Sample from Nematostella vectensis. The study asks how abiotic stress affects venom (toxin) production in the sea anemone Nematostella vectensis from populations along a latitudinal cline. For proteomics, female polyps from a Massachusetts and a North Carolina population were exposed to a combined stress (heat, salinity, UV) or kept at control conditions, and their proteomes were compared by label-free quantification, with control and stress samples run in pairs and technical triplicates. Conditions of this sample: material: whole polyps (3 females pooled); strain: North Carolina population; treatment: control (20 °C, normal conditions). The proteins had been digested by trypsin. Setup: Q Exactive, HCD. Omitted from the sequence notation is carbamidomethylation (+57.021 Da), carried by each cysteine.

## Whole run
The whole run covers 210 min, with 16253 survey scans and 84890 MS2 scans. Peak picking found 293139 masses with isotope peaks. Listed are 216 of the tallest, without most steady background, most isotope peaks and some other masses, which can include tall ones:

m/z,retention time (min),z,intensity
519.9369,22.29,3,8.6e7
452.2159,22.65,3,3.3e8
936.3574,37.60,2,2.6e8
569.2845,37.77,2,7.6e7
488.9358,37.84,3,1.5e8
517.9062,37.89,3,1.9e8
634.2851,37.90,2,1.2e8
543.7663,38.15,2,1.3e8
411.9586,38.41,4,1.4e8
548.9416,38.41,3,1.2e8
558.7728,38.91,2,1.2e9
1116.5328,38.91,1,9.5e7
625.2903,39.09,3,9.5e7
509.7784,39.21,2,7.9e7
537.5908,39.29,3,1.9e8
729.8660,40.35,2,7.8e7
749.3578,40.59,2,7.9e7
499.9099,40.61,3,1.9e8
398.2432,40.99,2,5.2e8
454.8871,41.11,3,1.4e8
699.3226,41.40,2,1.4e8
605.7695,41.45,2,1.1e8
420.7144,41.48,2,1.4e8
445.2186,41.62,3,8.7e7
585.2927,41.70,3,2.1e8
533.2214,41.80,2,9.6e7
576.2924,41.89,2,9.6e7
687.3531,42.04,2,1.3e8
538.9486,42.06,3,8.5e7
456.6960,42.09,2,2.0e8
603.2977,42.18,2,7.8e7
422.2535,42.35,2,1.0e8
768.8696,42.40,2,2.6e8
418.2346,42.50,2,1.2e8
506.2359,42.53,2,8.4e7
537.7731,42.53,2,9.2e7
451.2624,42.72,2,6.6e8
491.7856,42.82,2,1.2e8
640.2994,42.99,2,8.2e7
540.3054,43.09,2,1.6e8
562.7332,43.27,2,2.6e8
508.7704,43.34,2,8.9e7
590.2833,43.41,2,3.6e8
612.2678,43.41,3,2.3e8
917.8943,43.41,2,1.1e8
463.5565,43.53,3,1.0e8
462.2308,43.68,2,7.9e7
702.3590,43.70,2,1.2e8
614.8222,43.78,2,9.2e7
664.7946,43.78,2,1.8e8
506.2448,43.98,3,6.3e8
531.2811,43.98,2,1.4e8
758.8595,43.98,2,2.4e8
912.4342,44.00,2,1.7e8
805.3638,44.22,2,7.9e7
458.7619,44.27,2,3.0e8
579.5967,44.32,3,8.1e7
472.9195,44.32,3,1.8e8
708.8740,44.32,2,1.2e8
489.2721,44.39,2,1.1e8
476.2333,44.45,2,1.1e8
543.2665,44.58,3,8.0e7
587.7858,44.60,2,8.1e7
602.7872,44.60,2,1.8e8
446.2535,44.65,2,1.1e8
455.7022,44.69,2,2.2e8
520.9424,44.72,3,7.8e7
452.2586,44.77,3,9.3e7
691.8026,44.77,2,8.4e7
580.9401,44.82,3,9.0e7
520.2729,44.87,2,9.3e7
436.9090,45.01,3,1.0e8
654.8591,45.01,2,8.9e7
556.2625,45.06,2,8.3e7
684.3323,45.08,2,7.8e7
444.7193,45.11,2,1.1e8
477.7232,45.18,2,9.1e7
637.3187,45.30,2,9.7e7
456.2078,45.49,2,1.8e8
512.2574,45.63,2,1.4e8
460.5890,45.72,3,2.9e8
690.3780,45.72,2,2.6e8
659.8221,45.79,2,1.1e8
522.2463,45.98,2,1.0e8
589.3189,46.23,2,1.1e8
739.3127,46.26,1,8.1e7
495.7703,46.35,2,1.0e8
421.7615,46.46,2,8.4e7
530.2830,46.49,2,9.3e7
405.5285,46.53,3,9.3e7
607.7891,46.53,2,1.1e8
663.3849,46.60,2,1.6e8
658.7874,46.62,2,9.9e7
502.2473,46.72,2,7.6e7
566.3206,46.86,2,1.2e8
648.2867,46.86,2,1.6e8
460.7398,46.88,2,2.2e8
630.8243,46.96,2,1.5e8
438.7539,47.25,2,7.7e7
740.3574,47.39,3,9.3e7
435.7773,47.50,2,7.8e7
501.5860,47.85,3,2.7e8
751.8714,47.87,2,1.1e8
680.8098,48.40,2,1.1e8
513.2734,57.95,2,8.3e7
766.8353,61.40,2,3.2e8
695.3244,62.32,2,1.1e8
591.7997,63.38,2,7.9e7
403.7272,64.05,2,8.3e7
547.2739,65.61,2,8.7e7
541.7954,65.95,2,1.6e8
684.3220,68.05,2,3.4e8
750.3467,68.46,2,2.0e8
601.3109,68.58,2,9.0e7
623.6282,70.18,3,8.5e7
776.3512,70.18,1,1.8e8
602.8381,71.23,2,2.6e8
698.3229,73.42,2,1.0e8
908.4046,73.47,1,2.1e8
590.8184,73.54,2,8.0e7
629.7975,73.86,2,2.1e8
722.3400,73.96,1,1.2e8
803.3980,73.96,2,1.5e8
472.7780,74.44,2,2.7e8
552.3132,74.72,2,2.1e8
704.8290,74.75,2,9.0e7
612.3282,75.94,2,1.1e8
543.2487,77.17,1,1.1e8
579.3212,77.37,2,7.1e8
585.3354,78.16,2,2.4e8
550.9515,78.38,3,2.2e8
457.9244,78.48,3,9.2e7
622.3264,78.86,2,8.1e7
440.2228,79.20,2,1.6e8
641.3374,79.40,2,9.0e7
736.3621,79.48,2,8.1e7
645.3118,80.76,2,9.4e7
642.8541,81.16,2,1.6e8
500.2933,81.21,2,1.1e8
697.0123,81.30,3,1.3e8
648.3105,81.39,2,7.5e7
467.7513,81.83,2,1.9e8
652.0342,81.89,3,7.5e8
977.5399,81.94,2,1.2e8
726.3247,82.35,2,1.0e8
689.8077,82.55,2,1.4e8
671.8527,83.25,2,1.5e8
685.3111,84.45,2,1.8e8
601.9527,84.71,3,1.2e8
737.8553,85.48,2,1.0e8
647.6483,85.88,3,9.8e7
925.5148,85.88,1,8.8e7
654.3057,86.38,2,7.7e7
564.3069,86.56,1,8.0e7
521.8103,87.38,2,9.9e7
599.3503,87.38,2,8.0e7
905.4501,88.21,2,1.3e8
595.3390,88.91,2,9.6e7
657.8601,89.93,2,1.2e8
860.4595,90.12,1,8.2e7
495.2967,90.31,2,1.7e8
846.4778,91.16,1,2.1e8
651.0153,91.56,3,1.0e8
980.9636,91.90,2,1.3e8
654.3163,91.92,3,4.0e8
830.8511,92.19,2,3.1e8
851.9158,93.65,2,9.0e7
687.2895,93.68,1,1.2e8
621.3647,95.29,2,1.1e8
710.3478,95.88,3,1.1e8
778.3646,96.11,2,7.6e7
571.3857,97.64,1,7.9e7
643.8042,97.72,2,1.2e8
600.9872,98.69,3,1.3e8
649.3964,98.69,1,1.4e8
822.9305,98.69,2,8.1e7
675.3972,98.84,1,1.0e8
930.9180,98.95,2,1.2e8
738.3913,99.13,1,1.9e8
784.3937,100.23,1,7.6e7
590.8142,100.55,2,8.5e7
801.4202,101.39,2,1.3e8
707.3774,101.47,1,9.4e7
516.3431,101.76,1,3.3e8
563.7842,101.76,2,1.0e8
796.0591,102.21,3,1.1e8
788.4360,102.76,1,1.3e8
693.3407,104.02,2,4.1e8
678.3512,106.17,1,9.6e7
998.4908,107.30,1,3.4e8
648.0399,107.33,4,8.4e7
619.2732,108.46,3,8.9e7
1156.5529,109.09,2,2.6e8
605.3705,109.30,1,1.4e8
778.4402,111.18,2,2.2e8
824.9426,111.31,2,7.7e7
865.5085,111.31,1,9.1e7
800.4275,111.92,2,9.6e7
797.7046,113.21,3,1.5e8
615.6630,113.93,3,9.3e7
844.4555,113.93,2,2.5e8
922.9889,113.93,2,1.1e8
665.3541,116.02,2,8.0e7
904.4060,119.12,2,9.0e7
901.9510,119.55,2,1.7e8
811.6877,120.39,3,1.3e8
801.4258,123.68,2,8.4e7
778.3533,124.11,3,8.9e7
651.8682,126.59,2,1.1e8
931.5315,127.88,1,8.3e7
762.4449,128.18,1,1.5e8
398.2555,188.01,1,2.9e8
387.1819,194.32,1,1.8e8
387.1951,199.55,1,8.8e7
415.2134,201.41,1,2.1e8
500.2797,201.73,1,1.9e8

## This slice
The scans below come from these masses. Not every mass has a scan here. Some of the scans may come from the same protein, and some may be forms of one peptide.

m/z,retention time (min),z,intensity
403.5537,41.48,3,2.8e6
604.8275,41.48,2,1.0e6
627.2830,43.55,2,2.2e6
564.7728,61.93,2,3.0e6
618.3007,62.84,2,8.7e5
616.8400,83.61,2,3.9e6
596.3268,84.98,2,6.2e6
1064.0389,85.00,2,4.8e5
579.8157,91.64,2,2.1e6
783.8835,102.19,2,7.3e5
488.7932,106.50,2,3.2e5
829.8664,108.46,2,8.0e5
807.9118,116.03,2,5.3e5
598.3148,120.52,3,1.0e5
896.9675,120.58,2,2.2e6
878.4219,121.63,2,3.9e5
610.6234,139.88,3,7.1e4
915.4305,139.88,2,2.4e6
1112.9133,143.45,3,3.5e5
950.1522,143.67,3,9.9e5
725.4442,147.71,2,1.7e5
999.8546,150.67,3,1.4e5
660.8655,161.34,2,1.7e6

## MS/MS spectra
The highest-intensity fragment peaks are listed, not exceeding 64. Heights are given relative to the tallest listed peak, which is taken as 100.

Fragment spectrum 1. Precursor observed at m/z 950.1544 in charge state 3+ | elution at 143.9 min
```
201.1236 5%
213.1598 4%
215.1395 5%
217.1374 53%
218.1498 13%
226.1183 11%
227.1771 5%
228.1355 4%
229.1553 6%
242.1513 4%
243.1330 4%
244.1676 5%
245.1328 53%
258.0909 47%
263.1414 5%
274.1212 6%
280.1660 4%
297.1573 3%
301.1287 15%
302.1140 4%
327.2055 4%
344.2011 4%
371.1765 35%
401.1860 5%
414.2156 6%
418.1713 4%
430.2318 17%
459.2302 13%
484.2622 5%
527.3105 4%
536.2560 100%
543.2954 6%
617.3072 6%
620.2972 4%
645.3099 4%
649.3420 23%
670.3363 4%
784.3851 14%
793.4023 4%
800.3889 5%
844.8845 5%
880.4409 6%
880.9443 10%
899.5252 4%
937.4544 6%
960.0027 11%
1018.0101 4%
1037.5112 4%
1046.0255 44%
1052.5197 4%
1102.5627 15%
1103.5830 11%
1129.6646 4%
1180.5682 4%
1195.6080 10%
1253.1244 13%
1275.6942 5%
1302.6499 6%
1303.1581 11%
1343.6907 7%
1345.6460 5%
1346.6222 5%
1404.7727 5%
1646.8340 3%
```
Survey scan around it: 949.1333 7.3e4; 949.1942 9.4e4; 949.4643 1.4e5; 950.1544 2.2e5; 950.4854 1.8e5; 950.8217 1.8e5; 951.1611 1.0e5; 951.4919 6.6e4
Peaks accounted for: y2+ at 218.15 | y4+ at 430.23 | y8+ at 899.53 | y11+ at 1275.69 | y12+ at 1404.77 | y17++ at 960.00 | y19++ at 1046.03 | y20++ at 1102.56 | y21++ at 1195.61 | y22++ at 1253.12 | y23++ at 1302.65 | b2+ at 245.13 | b3+ at 344.20 | b4+ at 459.23 | b5+ at 645.31 | y2-NH3+ at 201.12 | y19-NH3++ at 1037.51 | a2+ at 217.14 | int. VDW at 401.19 | y23++ isotope at 1303.16
Candidate peptides:
1. MLVDWLGDGSQELEFTQSILRPDAK, high
From: Protein farnesyltransferase/geranylgeranyltransferase type-1 subunit alpha (NEMVEDRAFT_v1g158576, A7RH36)

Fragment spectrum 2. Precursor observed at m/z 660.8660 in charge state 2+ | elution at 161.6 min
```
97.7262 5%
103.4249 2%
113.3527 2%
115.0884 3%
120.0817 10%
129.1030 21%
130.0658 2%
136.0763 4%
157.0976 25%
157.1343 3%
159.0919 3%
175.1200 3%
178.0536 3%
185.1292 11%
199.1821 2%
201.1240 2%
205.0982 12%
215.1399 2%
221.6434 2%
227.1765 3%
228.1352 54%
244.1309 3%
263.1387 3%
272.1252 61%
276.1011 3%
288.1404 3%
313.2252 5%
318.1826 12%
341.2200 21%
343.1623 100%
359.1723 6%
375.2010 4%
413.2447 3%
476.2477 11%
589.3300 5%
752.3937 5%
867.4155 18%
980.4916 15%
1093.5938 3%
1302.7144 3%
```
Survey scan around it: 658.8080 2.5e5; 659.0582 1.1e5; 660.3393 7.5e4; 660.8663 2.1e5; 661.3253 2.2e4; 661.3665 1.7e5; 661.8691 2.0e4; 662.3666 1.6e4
Peaks accounted for: y1+ at 175.12 | y6+ at 752.39 | y9+ at 1093.59 | b1+ at 157.10 | b2+ at 228.14 | b3+ at 341.22 | a1+ at 129.10 | a3+ at 313.23 | Y immonium at 136.08
Candidate peptides:
1. [Carbamyl]-LALDLEIATYR, moderate
2. [Carbamyl]-LALDIEIATYR, very low
From: Keratin, type II cytoskeletal 1 (KRT1, P04264, Homo sapiens) (or a close relative), a common contaminant

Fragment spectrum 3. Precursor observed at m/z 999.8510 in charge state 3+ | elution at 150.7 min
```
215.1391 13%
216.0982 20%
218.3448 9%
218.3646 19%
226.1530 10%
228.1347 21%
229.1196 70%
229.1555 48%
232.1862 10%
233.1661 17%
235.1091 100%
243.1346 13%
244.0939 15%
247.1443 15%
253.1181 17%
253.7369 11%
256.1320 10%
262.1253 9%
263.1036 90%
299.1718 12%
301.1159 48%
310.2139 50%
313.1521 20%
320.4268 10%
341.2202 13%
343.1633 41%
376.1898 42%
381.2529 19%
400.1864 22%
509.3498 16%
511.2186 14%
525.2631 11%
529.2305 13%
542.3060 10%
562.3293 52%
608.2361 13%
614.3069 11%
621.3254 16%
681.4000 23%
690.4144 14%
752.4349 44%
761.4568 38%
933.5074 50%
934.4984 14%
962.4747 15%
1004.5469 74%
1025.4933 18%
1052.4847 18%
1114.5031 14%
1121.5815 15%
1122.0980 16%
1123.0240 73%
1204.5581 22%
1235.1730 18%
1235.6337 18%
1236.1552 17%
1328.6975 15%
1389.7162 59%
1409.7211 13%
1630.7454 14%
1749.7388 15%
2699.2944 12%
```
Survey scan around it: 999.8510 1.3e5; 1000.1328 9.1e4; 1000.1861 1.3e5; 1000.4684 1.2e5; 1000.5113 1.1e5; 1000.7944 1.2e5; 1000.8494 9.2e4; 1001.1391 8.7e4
Peaks accounted for: y2+ at 253.12 | y5+ at 562.33 | y6+ at 690.41 | y7+ at 761.46 | y9+ at 933.51 | y10+ at 1004.55 | y13+ at 1409.72 | y20++ at 1121.58 | y23++ at 1235.17 | b2+ at 229.12 | b3+ at 343.16 | b4+ at 400.19 | b5+ at 529.23 | y2-H2O+ at 235.11 | b5-H2O+ at 511.22 | int. GGI at 228.13 | int. GEG at 244.09 | int. NGE at 301.12 | int. PVI at 310.21 | int. PVIA at 381.25
Candidate peptides:
1. DINGEGGIFTLDDLKEYIAGDAKPVIAY, high
From: Gamma-glutamyltransferase (NEMVEDRAFT_v1g100407, A7S179)

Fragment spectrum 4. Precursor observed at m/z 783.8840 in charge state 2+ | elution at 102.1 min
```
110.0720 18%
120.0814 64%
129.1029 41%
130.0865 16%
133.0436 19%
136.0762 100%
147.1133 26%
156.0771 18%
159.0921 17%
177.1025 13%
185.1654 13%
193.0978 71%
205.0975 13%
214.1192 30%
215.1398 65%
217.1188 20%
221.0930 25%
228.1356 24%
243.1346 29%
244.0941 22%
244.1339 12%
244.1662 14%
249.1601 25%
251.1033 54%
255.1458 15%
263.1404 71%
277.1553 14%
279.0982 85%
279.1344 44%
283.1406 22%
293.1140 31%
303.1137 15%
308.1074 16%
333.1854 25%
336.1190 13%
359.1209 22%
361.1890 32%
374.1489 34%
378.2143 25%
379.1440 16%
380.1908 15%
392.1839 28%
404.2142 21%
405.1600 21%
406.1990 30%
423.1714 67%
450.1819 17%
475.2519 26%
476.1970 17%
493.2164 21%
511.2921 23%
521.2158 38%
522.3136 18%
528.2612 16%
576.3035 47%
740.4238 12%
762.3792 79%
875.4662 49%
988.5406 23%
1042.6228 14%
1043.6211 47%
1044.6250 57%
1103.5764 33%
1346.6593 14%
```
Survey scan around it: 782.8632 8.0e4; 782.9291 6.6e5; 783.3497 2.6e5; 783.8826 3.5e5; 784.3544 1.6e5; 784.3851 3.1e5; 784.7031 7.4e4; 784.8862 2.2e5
Peaks accounted for: y1+ at 147.11 | y4+ at 404.21 | y5+ at 475.25 | y6+ at 576.30 | y7+ at 762.38 | y8+ at 875.47 | y9+ at 988.54 | y10+ at 1103.58 | y12+ at 1346.66 | b2+ at 221.09 | b3+ at 336.12 | y1-H2O+ at 129.10 | y1-NH3+ at 130.09 | a2+ at 193.10 | int. DQD at 359.12 | Y immonium at 136.08 | W immonium at 159.09
Candidate peptides:
1. GYDQDLLWTAAGEK, very high
From: alpha-L-fucosidase (NEMVEDRAFT_v1g158453, A7RGT0)

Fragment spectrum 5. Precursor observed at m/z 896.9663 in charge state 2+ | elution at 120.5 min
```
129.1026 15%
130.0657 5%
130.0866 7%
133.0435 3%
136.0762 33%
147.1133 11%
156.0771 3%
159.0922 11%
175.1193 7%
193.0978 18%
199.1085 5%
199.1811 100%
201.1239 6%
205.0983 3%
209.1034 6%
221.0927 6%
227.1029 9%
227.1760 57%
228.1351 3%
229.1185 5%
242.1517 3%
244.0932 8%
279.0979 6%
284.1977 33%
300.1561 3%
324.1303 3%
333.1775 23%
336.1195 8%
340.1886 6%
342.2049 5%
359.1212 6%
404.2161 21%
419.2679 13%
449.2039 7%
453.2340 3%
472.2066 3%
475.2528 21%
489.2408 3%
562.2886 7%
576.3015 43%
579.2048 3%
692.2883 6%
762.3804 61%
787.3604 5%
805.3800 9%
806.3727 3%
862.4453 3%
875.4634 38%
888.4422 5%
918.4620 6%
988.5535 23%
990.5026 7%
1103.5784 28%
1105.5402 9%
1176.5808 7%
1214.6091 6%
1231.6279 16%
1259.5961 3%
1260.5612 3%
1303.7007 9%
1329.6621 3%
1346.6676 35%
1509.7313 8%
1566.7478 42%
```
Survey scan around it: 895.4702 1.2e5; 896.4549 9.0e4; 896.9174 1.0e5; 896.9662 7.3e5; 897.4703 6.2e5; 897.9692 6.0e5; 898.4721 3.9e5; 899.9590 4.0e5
Relative to scan 4, this peptide measures about 226.16 Da heavier. The peaks in common include that scan's y4+, y5+, y6+, y7+, y8+, y9+, y10+ and y12+. Shifted by that mass: scan 4's b3+ to 562.29 (b5+ here).
Peaks accounted for: y1+ at 147.11 | y3+ at 333.18 | y4+ at 404.22 | y5+ at 475.25 | y6+ at 576.30 | y7+ at 762.38 | y8+ at 875.46 | y9+ at 988.55 | y10+ at 1103.58 | y11+ at 1231.63 | y12+ at 1346.67 | y13+ at 1509.73 | y14+ at 1566.75 | b2+ at 227.18 | b3+ at 284.20 | b5+ at 562.29 | b7+ at 805.38 | b8+ at 918.46 | y1-H2O+ at 129.10 | y1-NH3+ at 130.09 | y11-NH3+ at 1214.61 | b7-H2O+ at 787.36 | a2+ at 199.18 | p-NH3++ at 888.44 | int. GY-CO at 193.10 | int. DL-CO at 201.12 | int. GY at 221.09 | int. DL at 229.12 | int. DQ at 244.09 | int. YD at 279.10 | int. GYD at 336.12 | int. DLL at 342.20 | int. DQD at 359.12 | int. LGYD at 449.20 | int. DQDL at 472.21 | Y immonium at 136.08 | W immonium at 159.09
Candidate peptides:
1. LLGYDQDLLWTAAGEK, very high
From: alpha-L-fucosidase (NEMVEDRAFT_v1g158453, A7RGT0)

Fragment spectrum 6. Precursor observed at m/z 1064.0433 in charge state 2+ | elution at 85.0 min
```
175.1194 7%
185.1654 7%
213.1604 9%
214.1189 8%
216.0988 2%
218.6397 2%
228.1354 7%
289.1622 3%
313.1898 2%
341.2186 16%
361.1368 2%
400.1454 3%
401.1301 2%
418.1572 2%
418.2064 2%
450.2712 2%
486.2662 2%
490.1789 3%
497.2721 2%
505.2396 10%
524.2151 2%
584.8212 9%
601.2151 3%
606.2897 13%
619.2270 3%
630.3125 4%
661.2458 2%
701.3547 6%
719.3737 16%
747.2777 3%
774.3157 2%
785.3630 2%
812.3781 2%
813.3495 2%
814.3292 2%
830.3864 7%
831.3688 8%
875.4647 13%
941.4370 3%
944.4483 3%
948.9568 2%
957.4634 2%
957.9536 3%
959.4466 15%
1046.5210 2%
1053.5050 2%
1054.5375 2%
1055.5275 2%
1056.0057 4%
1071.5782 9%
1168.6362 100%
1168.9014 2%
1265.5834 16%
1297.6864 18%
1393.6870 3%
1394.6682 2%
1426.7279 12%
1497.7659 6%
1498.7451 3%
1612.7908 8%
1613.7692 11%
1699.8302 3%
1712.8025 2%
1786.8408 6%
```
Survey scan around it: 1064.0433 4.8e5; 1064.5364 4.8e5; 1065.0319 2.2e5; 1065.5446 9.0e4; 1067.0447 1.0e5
Peaks accounted for: y1+ at 175.12 | y2+ at 289.16 | y3+ at 418.21 | y4+ at 505.24 | y5+ at 606.29 | y6+ at 719.37 | y8+ at 875.46 | y10+ at 1071.58 | y11+ at 1168.64 | y11++ at 584.82 | y12+ at 1297.69 | y13+ at 1426.73 | y14+ at 1497.77 | y15+ at 1612.79 | y16+ at 1699.83 | y17+ at 1786.84 | y18++ at 957.95 | b2+ at 213.16 | b3+ at 341.22 | b6+ at 630.31 | b7+ at 701.35 | b8+ at 830.39 | b9+ at 959.45 | y18-H2O++ at 948.96 | b5-H2O+ at 497.27 | b8-H2O+ at 812.38 | b9-H2O+ at 941.44 | a2+ at 185.17 | p-NH3++ at 1055.53 | int. QS at 216.10 | int. VQ at 228.14 | int. SSDA at 361.14 | int. QSSD at 418.16 | int. PPVGV at 450.27
Candidate peptides:
1. IVQSSDAEEPPVGVLTSENR, very high
From: Choline/carnitine acyltransferase domain-containing protein (NEMVEDRAFT_v1g163430, A7RW66)

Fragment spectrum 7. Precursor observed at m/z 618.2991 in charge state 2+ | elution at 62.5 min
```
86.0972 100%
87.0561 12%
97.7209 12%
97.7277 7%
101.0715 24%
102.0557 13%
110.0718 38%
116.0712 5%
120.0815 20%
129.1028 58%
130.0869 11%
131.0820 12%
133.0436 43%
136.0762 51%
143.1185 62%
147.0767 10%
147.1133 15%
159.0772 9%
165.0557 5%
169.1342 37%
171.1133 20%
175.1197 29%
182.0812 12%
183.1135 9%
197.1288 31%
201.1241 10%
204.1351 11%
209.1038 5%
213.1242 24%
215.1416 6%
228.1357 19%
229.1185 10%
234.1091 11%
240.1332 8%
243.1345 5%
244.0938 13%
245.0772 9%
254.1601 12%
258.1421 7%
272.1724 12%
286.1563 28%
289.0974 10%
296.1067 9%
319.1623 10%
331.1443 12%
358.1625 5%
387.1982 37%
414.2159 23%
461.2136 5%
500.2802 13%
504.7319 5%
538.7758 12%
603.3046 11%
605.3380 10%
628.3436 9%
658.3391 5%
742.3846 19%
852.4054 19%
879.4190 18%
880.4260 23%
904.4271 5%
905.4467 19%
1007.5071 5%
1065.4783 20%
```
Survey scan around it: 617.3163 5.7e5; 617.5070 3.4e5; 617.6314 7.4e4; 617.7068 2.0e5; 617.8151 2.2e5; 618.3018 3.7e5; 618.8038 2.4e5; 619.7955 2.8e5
Peaks accounted for: y1+ at 175.12 | y3+ at 387.20 | y4+ at 500.28 | y5+ at 628.34 | y6+ at 742.38 | y7+ at 905.45 | y8+ at 1065.48 | b2+ at 171.11 | b3+ at 331.14 | a2+ at 143.12 | L/I immonium at 86.10 | N immonium at 87.06 | Q immonium at 101.07 | C(cam) immonium at 133.04 | Y immonium at 136.08
Candidate peptides:
1. GICYNQLPDR, very high
From: Choline/carnitine acyltransferase domain-containing protein (NEMVEDRAFT_v1g163430, A7RW66)

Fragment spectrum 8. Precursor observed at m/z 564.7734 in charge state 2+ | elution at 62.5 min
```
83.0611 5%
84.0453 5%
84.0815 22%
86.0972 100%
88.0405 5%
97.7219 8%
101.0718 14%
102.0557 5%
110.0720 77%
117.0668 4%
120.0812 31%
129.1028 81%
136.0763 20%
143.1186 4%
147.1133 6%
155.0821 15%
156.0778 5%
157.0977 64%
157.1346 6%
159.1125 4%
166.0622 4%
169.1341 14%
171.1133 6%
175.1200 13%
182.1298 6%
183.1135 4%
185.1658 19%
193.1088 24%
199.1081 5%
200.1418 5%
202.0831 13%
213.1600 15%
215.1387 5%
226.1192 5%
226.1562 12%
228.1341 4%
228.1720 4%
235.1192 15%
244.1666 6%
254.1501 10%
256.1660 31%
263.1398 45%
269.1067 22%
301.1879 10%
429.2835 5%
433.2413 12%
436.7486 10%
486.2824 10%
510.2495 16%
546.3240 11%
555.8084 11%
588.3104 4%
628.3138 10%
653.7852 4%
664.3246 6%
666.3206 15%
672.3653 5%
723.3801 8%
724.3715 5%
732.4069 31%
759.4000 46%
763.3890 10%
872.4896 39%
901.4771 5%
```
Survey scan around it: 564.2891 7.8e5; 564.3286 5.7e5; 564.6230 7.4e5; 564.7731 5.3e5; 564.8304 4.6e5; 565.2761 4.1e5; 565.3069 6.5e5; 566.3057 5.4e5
Peaks accounted for: y1+ at 147.11 | y5+ at 628.31 | b3+ at 202.08 | y1-H2O+ at 129.10 | y6-NH3+ at 724.37 | a2+ at 117.07 | K-NH3 immonium at 84.08 | L/I immonium at 86.10 | D immonium at 88.04 | F immonium at 120.08 | Y immonium at 136.08
Candidate peptides:
1. SGGADIFYNGK, high
From: Gamma-glutamyltransferase (NEMVEDRAFT_v1g100407, A7S179)

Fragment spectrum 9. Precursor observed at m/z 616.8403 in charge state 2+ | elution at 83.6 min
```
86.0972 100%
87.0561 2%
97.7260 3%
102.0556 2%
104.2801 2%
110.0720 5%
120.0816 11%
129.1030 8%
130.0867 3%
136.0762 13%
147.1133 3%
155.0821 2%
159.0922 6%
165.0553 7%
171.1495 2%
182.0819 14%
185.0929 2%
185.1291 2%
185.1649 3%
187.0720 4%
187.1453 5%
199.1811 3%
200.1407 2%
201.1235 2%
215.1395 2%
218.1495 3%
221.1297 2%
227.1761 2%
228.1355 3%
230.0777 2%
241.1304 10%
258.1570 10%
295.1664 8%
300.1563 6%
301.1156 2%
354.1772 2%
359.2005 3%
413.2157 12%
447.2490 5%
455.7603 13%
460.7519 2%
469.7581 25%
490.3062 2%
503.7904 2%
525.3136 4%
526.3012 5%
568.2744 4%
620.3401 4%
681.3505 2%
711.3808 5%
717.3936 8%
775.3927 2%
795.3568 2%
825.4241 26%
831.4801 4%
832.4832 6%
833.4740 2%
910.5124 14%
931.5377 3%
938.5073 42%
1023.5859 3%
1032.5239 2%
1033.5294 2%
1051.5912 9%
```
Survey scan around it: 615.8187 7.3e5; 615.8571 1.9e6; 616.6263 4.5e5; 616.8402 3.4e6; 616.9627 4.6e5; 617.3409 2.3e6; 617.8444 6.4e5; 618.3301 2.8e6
Peaks accounted for: y1+ at 182.08 | y2+ at 295.17 | b2+ at 258.16 | b5+ at 525.31 | b7+ at 711.38 | b8+ at 825.42 | b8++ at 413.22 | b9+ at 938.51 | b9++ at 469.76 | b10+ at 1051.59 | b10++ at 526.30 | b2-NH3+ at 241.13 | b9-H2O++ at 460.75 | a9+ at 910.51 | int. PG at 155.08 | int. GE at 187.07 | int. LI-CO at 199.18 | int. NL-CO at 200.14 | int. LI at 227.18 | int. NL at 228.14 | int. IGE at 300.16 | int. GEN at 301.12 | int. PGIGEN at 568.27 | L/I immonium at 86.10 | N immonium at 87.06 | E immonium at 102.06 | Y immonium at 136.08
Candidate peptides:
1. TRPGIGENLIY, very high
From: SCP domain-containing protein (NEMVEDRAFT_v1g220123, A7SZU6)

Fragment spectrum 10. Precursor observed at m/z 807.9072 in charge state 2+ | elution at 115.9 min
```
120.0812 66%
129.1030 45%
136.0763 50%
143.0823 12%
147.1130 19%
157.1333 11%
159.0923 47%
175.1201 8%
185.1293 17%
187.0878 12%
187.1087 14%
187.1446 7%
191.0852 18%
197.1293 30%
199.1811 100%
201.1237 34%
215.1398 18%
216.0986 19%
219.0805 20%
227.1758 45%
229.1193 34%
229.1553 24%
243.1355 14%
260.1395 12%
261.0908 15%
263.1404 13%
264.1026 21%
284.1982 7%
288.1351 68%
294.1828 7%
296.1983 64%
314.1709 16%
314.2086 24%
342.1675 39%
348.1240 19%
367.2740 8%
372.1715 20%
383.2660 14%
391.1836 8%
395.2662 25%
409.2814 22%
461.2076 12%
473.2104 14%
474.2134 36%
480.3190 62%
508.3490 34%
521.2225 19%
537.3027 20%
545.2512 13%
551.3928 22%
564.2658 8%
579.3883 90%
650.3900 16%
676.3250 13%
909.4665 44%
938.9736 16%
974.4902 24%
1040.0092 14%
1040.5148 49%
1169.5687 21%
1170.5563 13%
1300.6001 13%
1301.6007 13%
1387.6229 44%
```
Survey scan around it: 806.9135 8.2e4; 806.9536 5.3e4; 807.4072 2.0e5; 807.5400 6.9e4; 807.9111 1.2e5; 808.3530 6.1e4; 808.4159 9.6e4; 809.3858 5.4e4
Peaks accounted for: no assignments
Candidate peptides: not identified

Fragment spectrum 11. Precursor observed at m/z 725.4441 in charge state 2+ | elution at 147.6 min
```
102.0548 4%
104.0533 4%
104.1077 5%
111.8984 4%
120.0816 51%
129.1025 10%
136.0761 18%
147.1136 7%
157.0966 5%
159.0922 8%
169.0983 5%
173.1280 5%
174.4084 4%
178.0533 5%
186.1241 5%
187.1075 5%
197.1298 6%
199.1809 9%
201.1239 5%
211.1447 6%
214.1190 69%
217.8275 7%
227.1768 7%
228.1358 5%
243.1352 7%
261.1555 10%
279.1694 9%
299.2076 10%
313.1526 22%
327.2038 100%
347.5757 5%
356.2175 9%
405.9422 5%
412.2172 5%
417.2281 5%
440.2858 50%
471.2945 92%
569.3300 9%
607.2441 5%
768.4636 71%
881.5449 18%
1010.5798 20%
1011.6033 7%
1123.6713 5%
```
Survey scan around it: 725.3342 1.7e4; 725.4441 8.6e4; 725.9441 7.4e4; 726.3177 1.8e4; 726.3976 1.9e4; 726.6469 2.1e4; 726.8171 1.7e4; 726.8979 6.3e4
Peaks accounted for: y1+ at 147.11 | y2+ at 261.16 | y4+ at 471.29 | y7+ at 768.46 | y8+ at 881.54 | y9+ at 1010.58 | y10+ at 1123.67 | b2+ at 214.12 | b3+ at 327.20 | b4+ at 440.29 | b5+ at 569.33 | y1-H2O+ at 129.10 | a2+ at 186.12 | a3+ at 299.21 | int. SI-CO at 173.13 | int. IL-CO at 199.18 | int. SI at 201.12 | int. IP at 211.14 | int. IL at 227.18 | int. IN at 228.14 | int. IE at 243.14 | int. LIE at 356.22 | E immonium at 102.05
Candidate peptides:
1. [Carbamyl]-GILIEIPSIPINK, high
From: alpha-L-fucosidase (NEMVEDRAFT_v1g158453, A7RGT0)

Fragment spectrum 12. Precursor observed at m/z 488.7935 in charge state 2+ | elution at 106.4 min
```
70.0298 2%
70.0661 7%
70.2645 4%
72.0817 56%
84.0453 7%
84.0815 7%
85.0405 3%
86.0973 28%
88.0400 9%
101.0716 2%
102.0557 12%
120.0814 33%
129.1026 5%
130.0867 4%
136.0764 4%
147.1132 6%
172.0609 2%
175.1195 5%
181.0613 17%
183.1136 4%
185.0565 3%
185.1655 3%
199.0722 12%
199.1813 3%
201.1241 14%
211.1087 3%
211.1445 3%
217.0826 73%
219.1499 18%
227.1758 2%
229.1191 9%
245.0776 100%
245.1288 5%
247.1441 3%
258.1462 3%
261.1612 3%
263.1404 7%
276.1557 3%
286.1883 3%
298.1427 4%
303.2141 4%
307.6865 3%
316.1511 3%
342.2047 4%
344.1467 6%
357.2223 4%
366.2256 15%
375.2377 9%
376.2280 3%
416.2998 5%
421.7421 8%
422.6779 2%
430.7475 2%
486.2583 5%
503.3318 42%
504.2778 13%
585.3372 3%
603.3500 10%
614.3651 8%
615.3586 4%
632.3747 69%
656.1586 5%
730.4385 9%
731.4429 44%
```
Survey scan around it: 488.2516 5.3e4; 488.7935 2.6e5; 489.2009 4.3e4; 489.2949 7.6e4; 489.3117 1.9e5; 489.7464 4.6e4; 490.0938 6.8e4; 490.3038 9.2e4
Peaks accounted for: y1+ at 147.11 | y2+ at 276.16 | y6+ at 730.44 | b2+ at 247.14 | y1-H2O+ at 129.10 | y1-NH3+ at 130.09 | y2-H2O+ at 258.15 | a2+ at 219.15 | int. LDL at 342.20 | V immonium at 72.08 | E-H2O immonium at 84.05 | K-NH3 immonium at 84.08 | L/I immonium at 86.10 | D immonium at 88.04 | E immonium at 102.06 | F immonium at 120.08
Candidate peptides:
1. FVLDLIEK, moderate
From: Protein farnesyltransferase/geranylgeranyltransferase type-1 subunit alpha (NEMVEDRAFT_v1g158576, A7RH36), if the peptide is right

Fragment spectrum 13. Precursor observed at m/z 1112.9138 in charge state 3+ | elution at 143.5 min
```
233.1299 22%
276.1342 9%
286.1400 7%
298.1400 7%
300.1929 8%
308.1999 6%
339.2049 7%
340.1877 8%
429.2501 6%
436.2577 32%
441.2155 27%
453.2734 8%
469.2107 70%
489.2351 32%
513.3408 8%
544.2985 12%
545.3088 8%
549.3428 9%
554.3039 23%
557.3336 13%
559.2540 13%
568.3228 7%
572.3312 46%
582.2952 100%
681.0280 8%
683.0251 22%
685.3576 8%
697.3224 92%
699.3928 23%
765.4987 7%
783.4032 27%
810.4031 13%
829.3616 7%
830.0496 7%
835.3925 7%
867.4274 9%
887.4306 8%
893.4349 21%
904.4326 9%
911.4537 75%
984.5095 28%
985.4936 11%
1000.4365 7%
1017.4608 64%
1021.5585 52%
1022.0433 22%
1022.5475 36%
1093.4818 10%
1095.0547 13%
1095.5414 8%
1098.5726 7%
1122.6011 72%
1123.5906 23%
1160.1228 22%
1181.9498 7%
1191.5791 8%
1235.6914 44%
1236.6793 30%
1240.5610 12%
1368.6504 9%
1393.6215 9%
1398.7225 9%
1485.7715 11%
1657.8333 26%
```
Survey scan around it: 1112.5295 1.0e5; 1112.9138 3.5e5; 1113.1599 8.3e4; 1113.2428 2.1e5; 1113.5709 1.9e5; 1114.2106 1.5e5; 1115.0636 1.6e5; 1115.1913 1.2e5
Peaks accounted for: y4+ at 568.32 | y8+ at 1021.56 | y9+ at 1122.60 | y10+ at 1235.69 | y11+ at 1398.72 | y12+ at 1485.77 | y14+ at 1657.83 | y20++ at 1160.12 | b9+ at 1017.46 | b14++ at 783.40 | b4-H2O+ at 441.22 | b9-NH3+ at 1000.44 | b20-H2O++ at 1098.57 | int. LGD at 286.14 | int. AEP at 298.14 | int. PPL at 308.20 | int. PLQ at 339.20 | int. PPLQ at 436.26 | int. PPLQL at 549.34 | int. PFNAE at 559.25
Candidate peptides:
1. NSEKPFNAEPPLQLLGDSYITPNELFFVR picked at isotope +1, high
From: sulfite oxidase (NEMVEDRAFT_v1g228729, A7RTU7)

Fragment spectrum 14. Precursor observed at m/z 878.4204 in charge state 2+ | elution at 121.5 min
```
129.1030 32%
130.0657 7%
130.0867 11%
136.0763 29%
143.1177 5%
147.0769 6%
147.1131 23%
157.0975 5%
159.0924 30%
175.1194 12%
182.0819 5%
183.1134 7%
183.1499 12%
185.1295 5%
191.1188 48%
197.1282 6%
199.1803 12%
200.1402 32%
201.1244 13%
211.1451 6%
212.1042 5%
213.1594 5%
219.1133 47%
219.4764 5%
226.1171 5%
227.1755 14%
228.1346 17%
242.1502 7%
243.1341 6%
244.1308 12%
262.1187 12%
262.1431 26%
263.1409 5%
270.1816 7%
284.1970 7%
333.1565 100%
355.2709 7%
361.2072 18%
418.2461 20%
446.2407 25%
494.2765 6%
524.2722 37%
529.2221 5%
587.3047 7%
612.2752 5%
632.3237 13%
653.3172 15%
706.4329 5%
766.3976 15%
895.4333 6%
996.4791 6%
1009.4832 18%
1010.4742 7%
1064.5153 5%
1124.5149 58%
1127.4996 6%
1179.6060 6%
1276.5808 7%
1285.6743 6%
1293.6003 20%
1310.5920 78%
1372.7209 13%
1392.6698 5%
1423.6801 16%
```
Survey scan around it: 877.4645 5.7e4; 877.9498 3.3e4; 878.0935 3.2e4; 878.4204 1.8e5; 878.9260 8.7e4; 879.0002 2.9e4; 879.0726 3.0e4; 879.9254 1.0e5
Peaks accounted for: y1+ at 147.11 | y2+ at 262.14 | y3+ at 361.21 | y4+ at 524.27 | y5+ at 653.32 | y6+ at 766.40 | y7+ at 895.43 | y8+ at 1009.48 | y9+ at 1124.51 | y10+ at 1310.59 | y11+ at 1423.68 | b2+ at 219.11 | b3+ at 333.16 | b4+ at 446.24 | b5+ at 632.32 | y1-H2O+ at 129.10 | y1-NH3+ at 130.09 | y2-H2O+ at 244.13 | a2+ at 191.12 | a4+ at 418.25 | int. NL-CO at 200.14 | int. NL at 228.13 | int. EL at 243.13 | int. FN at 262.12 | int. YV at 263.14 | Y immonium at 136.08 | W immonium at 159.09
Candidate peptides:
1. AFNLWDNELEYVDK, very high
From: Protein farnesyltransferase/geranylgeranyltransferase type-1 subunit alpha (NEMVEDRAFT_v1g158576, A7RH36)

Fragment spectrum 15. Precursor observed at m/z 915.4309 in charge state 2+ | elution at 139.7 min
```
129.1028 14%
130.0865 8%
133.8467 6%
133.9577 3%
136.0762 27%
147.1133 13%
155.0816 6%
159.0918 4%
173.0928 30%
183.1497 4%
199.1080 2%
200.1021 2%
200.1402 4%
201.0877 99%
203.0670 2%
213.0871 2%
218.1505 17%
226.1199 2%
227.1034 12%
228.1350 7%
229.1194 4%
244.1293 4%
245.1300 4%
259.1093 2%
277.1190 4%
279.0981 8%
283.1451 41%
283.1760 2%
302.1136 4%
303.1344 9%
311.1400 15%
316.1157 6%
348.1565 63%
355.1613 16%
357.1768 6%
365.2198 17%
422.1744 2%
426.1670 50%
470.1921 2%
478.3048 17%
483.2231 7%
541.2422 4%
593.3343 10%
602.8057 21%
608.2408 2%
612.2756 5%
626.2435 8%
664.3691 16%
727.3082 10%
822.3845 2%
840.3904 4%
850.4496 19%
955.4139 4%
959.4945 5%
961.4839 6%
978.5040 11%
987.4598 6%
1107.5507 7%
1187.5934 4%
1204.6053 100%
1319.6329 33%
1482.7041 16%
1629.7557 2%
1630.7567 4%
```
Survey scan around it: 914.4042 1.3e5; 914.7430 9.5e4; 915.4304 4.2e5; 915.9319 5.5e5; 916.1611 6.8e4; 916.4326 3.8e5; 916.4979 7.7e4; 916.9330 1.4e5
Peaks accounted for: y1+ at 147.11 | y2+ at 218.15 | y3+ at 365.22 | y4+ at 478.30 | y5+ at 593.33 | y6+ at 664.37 | y7+ at 850.45 | y8+ at 978.50 | y9+ at 1107.55 | y10+ at 1204.61 | y10++ at 602.81 | y11+ at 1319.63 | y12+ at 1482.70 | y13+ at 1629.76 | b2+ at 201.09 | b3+ at 348.16 | b5+ at 626.24 | y1-H2O+ at 129.10 | y1-NH3+ at 130.09 | y2-H2O+ at 200.14 | y8-NH3+ at 961.48 | b5-H2O+ at 608.24 | a2+ at 173.09 | int. PE-CO at 199.11 | int. DP at 213.09 | int. PE at 227.10 | int. DL at 229.12 | int. EF-H2O at 259.11 | int. EF at 277.12 | int. YD at 279.10 | int. FY-CO at 283.15 | int. FY at 311.14 | int. PEQ at 355.16 | int. FYD at 426.17 | int. DPEQ at 470.19 | int. PEQW at 541.24 | int. PEQWA at 612.28 | int. PEQWAD at 727.31 | Y immonium at 136.08 | W immonium at 159.09 | y13+ isotope at 1630.76
Candidate peptides:
1. AEFYDPEQWADLFAK, very high
From: alpha-L-fucosidase (NEMVEDRAFT_v1g158453, A7RGT0)

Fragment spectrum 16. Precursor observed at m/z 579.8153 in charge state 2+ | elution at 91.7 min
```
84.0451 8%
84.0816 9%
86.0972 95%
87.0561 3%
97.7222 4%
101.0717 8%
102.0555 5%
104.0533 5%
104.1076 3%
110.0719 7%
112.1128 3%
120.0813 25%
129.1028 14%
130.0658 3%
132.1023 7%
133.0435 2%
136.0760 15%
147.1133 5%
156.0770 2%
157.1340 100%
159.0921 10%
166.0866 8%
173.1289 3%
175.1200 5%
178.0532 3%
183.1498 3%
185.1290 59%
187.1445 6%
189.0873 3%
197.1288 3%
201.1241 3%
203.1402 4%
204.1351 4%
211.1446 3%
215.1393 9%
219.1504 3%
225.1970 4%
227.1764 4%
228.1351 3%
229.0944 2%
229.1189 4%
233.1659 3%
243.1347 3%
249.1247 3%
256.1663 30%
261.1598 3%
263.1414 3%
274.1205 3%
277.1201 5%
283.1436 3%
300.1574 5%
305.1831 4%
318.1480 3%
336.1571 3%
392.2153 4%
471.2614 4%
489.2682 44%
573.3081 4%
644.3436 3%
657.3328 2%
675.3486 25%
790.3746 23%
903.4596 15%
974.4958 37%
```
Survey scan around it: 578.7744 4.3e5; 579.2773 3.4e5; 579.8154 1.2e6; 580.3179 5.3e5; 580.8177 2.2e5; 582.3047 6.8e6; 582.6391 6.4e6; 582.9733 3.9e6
Peaks accounted for: y1+ at 147.11 | y2+ at 204.14 | y3+ at 305.18 | y4+ at 392.22 | y5+ at 489.27 | y6+ at 675.35 | y7+ at 790.37 | y8+ at 903.46 | y9+ at 974.50 | b2+ at 185.13 | b3+ at 256.17 | y1-H2O+ at 129.10 | y5-H2O+ at 471.26 | y6-H2O+ at 657.33 | a2+ at 157.13 | int. ST at 189.09 | int. LD-CO at 201.12 | int. LD at 229.12 | int. ALD at 300.16 | K-NH3 immonium at 84.08 | L/I immonium at 86.10 | W immonium at 159.09
Candidate peptides:
1. AIALDWPSTGK, very high
From: alpha-L-fucosidase (NEMVEDRAFT_v1g158453, A7RGT0)

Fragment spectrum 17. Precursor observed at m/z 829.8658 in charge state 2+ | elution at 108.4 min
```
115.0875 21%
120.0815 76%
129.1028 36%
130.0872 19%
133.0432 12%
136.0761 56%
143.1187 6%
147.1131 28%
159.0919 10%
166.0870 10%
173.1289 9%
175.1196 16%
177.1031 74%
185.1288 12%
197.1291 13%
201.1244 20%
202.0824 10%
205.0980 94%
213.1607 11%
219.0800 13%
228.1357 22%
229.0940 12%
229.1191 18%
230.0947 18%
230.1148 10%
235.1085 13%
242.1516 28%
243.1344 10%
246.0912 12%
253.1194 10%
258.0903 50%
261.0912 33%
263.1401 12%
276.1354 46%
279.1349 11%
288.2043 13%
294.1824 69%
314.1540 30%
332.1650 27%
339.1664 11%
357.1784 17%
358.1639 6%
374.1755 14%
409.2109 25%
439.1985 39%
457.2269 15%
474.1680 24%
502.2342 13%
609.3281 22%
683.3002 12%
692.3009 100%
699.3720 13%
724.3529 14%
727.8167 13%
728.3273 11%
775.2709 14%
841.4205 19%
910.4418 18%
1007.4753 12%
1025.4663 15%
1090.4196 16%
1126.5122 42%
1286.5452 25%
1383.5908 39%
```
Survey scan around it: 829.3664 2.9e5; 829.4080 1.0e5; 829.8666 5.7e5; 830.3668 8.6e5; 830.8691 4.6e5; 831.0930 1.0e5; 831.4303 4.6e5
Peaks accounted for: y1+ at 147.11 | y2+ at 294.18 | y3+ at 409.21 | y5+ at 609.33 | y6+ at 724.35 | y7+ at 910.44 | y8+ at 1025.47 | y9+ at 1126.51 | y10+ at 1286.55 | y11+ at 1383.59 | y11++ at 692.30 | y12++ at 727.82 | b2+ at 205.10 | b3+ at 276.14 | y1-H2O+ at 129.10 | y1-NH3+ at 130.09 | y11-H2O++ at 683.30 | a2+ at 177.10 | int. TV-CO at 173.13 | int. TV at 201.12 | int. PC-CO at 230.09 | int. PC at 258.09 | int. PCTD at 474.17 | int. WDTV at 502.23 | int. PCTDWD at 775.27 | F immonium at 120.08 | C(cam) immonium at 133.04 | W immonium at 159.09
Candidate peptides:
1. GFAPCTDWDTVDFK, very high
From: sulfite oxidase (NEMVEDRAFT_v1g228729, A7RTU7)

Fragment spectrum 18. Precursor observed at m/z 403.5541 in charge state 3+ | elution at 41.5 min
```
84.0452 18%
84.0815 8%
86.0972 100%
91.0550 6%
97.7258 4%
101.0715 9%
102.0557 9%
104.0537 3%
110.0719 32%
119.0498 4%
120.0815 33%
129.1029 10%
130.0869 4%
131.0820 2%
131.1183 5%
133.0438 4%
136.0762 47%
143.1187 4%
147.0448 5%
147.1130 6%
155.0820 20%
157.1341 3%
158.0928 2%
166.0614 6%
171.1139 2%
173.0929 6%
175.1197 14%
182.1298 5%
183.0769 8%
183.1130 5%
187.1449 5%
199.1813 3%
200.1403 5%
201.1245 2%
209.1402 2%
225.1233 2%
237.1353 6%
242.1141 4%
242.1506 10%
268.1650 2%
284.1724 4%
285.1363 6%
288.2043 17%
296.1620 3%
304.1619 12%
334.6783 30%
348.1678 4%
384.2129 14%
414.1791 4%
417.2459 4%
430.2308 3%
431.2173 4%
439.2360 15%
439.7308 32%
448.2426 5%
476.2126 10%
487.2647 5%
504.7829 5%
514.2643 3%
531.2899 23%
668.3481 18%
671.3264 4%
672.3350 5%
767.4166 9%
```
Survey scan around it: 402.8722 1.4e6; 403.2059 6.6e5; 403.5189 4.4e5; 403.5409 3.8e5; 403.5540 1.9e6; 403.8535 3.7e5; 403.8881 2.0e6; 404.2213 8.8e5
Peaks accounted for: y1+ at 175.12 | y2+ at 288.20 | y3+ at 417.25 | y4+ at 531.29 | y5+ at 668.35 | y5++ at 334.68 | y6+ at 767.42 | y6++ at 384.21 | y7++ at 448.24 | y8++ at 504.78 | y1-NH3+ at 158.09 | y4-NH3+ at 514.26 | y7-H2O++ at 439.24 | y7-NH3++ at 439.73 | b2-H2O+ at 183.08 | b3-H2O+ at 296.16 | a1+ at 102.06 | a2+ at 173.09 | int. VH-CO at 209.14 | int. VH at 237.14 | int. LQ at 242.15 | E-H2O immonium at 84.05 | L/I immonium at 86.10 | Q immonium at 101.07 | H immonium at 110.07
Candidate peptides:
1. EALQVHNELR, very high
From: SCP domain-containing protein (NEMVEDRAFT_v1g220123, A7SZU6)

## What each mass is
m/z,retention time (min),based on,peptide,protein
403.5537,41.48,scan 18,EALQVHNELR,SCP domain-containing protein (A7SZU6)
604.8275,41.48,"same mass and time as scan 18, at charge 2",EALQVHNELR,SCP domain-containing protein (A7SZU6)
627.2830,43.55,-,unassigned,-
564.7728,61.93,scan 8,SGGADIFYNGK,Gamma-glutamyltransferase (A7S179)
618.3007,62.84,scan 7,GICYNQLPDR,Choline/carnitine acyltransferase domain-containing protein (A7RW66)
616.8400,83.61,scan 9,TRPGIGENLIY,SCP domain-containing protein (A7SZU6)
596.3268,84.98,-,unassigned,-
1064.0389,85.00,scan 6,IVQSSDAEEPPVGVLTSENR,Choline/carnitine acyltransferase domain-containing protein (A7RW66)
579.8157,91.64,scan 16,AIALDWPSTGK,alpha-L-fucosidase (A7RGT0)
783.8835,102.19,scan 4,GYDQDLLWTAAGEK,alpha-L-fucosidase (A7RGT0)
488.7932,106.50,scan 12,FVLDLIEK (uncertain),"Protein farnesyltransferase/geranylgeranyltransferase type-1 subunit alpha (A7RH36), if the peptide is right"
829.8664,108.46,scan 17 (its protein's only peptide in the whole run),GFAPCTDWDTVDFK,sulfite oxidase (A7RTU7) (rests on one peptide)
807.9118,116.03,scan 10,unassigned,-
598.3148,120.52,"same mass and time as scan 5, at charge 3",LLGYDQDLLWTAAGEK,alpha-L-fucosidase (A7RGT0)
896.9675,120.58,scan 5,LLGYDQDLLWTAAGEK,alpha-L-fucosidase (A7RGT0)
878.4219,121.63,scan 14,AFNLWDNELEYVDK,Protein farnesyltransferase/geranylgeranyltransferase type-1 subunit alpha (A7RH36)
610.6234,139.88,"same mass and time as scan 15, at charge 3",AEFYDPEQWADLFAK,alpha-L-fucosidase (A7RGT0)
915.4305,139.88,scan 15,AEFYDPEQWADLFAK,alpha-L-fucosidase (A7RGT0)
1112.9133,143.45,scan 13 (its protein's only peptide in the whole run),NSEKPFNAEPPLQLLGDSYITPNELFFVR picked at isotope +1,sulfite oxidase (A7RTU7) (rests on one peptide)
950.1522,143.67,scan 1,MLVDWLGDGSQELEFTQSILRPDAK,Protein farnesyltransferase/geranylgeranyltransferase type-1 subunit alpha (A7RH36)
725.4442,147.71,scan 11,[Carbamyl]-GILIEIPSIPINK,alpha-L-fucosidase (A7RGT0)
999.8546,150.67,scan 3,DINGEGGIFTLDDLKEYIAGDAKPVIAY,Gamma-glutamyltransferase (A7S179)
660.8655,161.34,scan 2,[Carbamyl]-LALDLEIATYR (I or L uncertain),"KRT1 of Homo sapiens (or a close relative), a contaminant"

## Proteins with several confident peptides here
- Scans 1 and 14: 2 peptides of Protein farnesyltransferase/geranylgeranyltransferase type-1 subunit alpha (NEMVEDRAFT_v1g158576, A7RH36). These scans cover residues 124-148 and 162-175 of its 320 residues. Scan 12 may belong here too.
- Scans 3 and 8: 2 peptides of Gamma-glutamyltransferase (NEMVEDRAFT_v1g100407, A7S179). These scans cover residues 215-225 and 233-260 of its 561 residues.
- Scans 4, 5, 11, 15 and 16: 5 peptides of alpha-L-fucosidase (NEMVEDRAFT_v1g158453, A7RGT0). These scans cover residues 98-112, 386-396 and 412-440 of its 455 residues.
- Scans 6 and 7: 2 peptides of Choline/carnitine acyltransferase domain-containing protein (NEMVEDRAFT_v1g163430, A7RW66). These scans cover residues 205-224 and 549-558 of its 597 residues.
- Scans 9 and 18: 2 peptides of SCP domain-containing protein (NEMVEDRAFT_v1g220123, A7SZU6). These scans cover residues 22-31 and 69-79 of its 191 residues.
- Scans 13 and 17: 2 peptides of sulfite oxidase (NEMVEDRAFT_v1g228729, A7RTU7). These scans cover residues 107-135 and 324-337 of its 472 residues.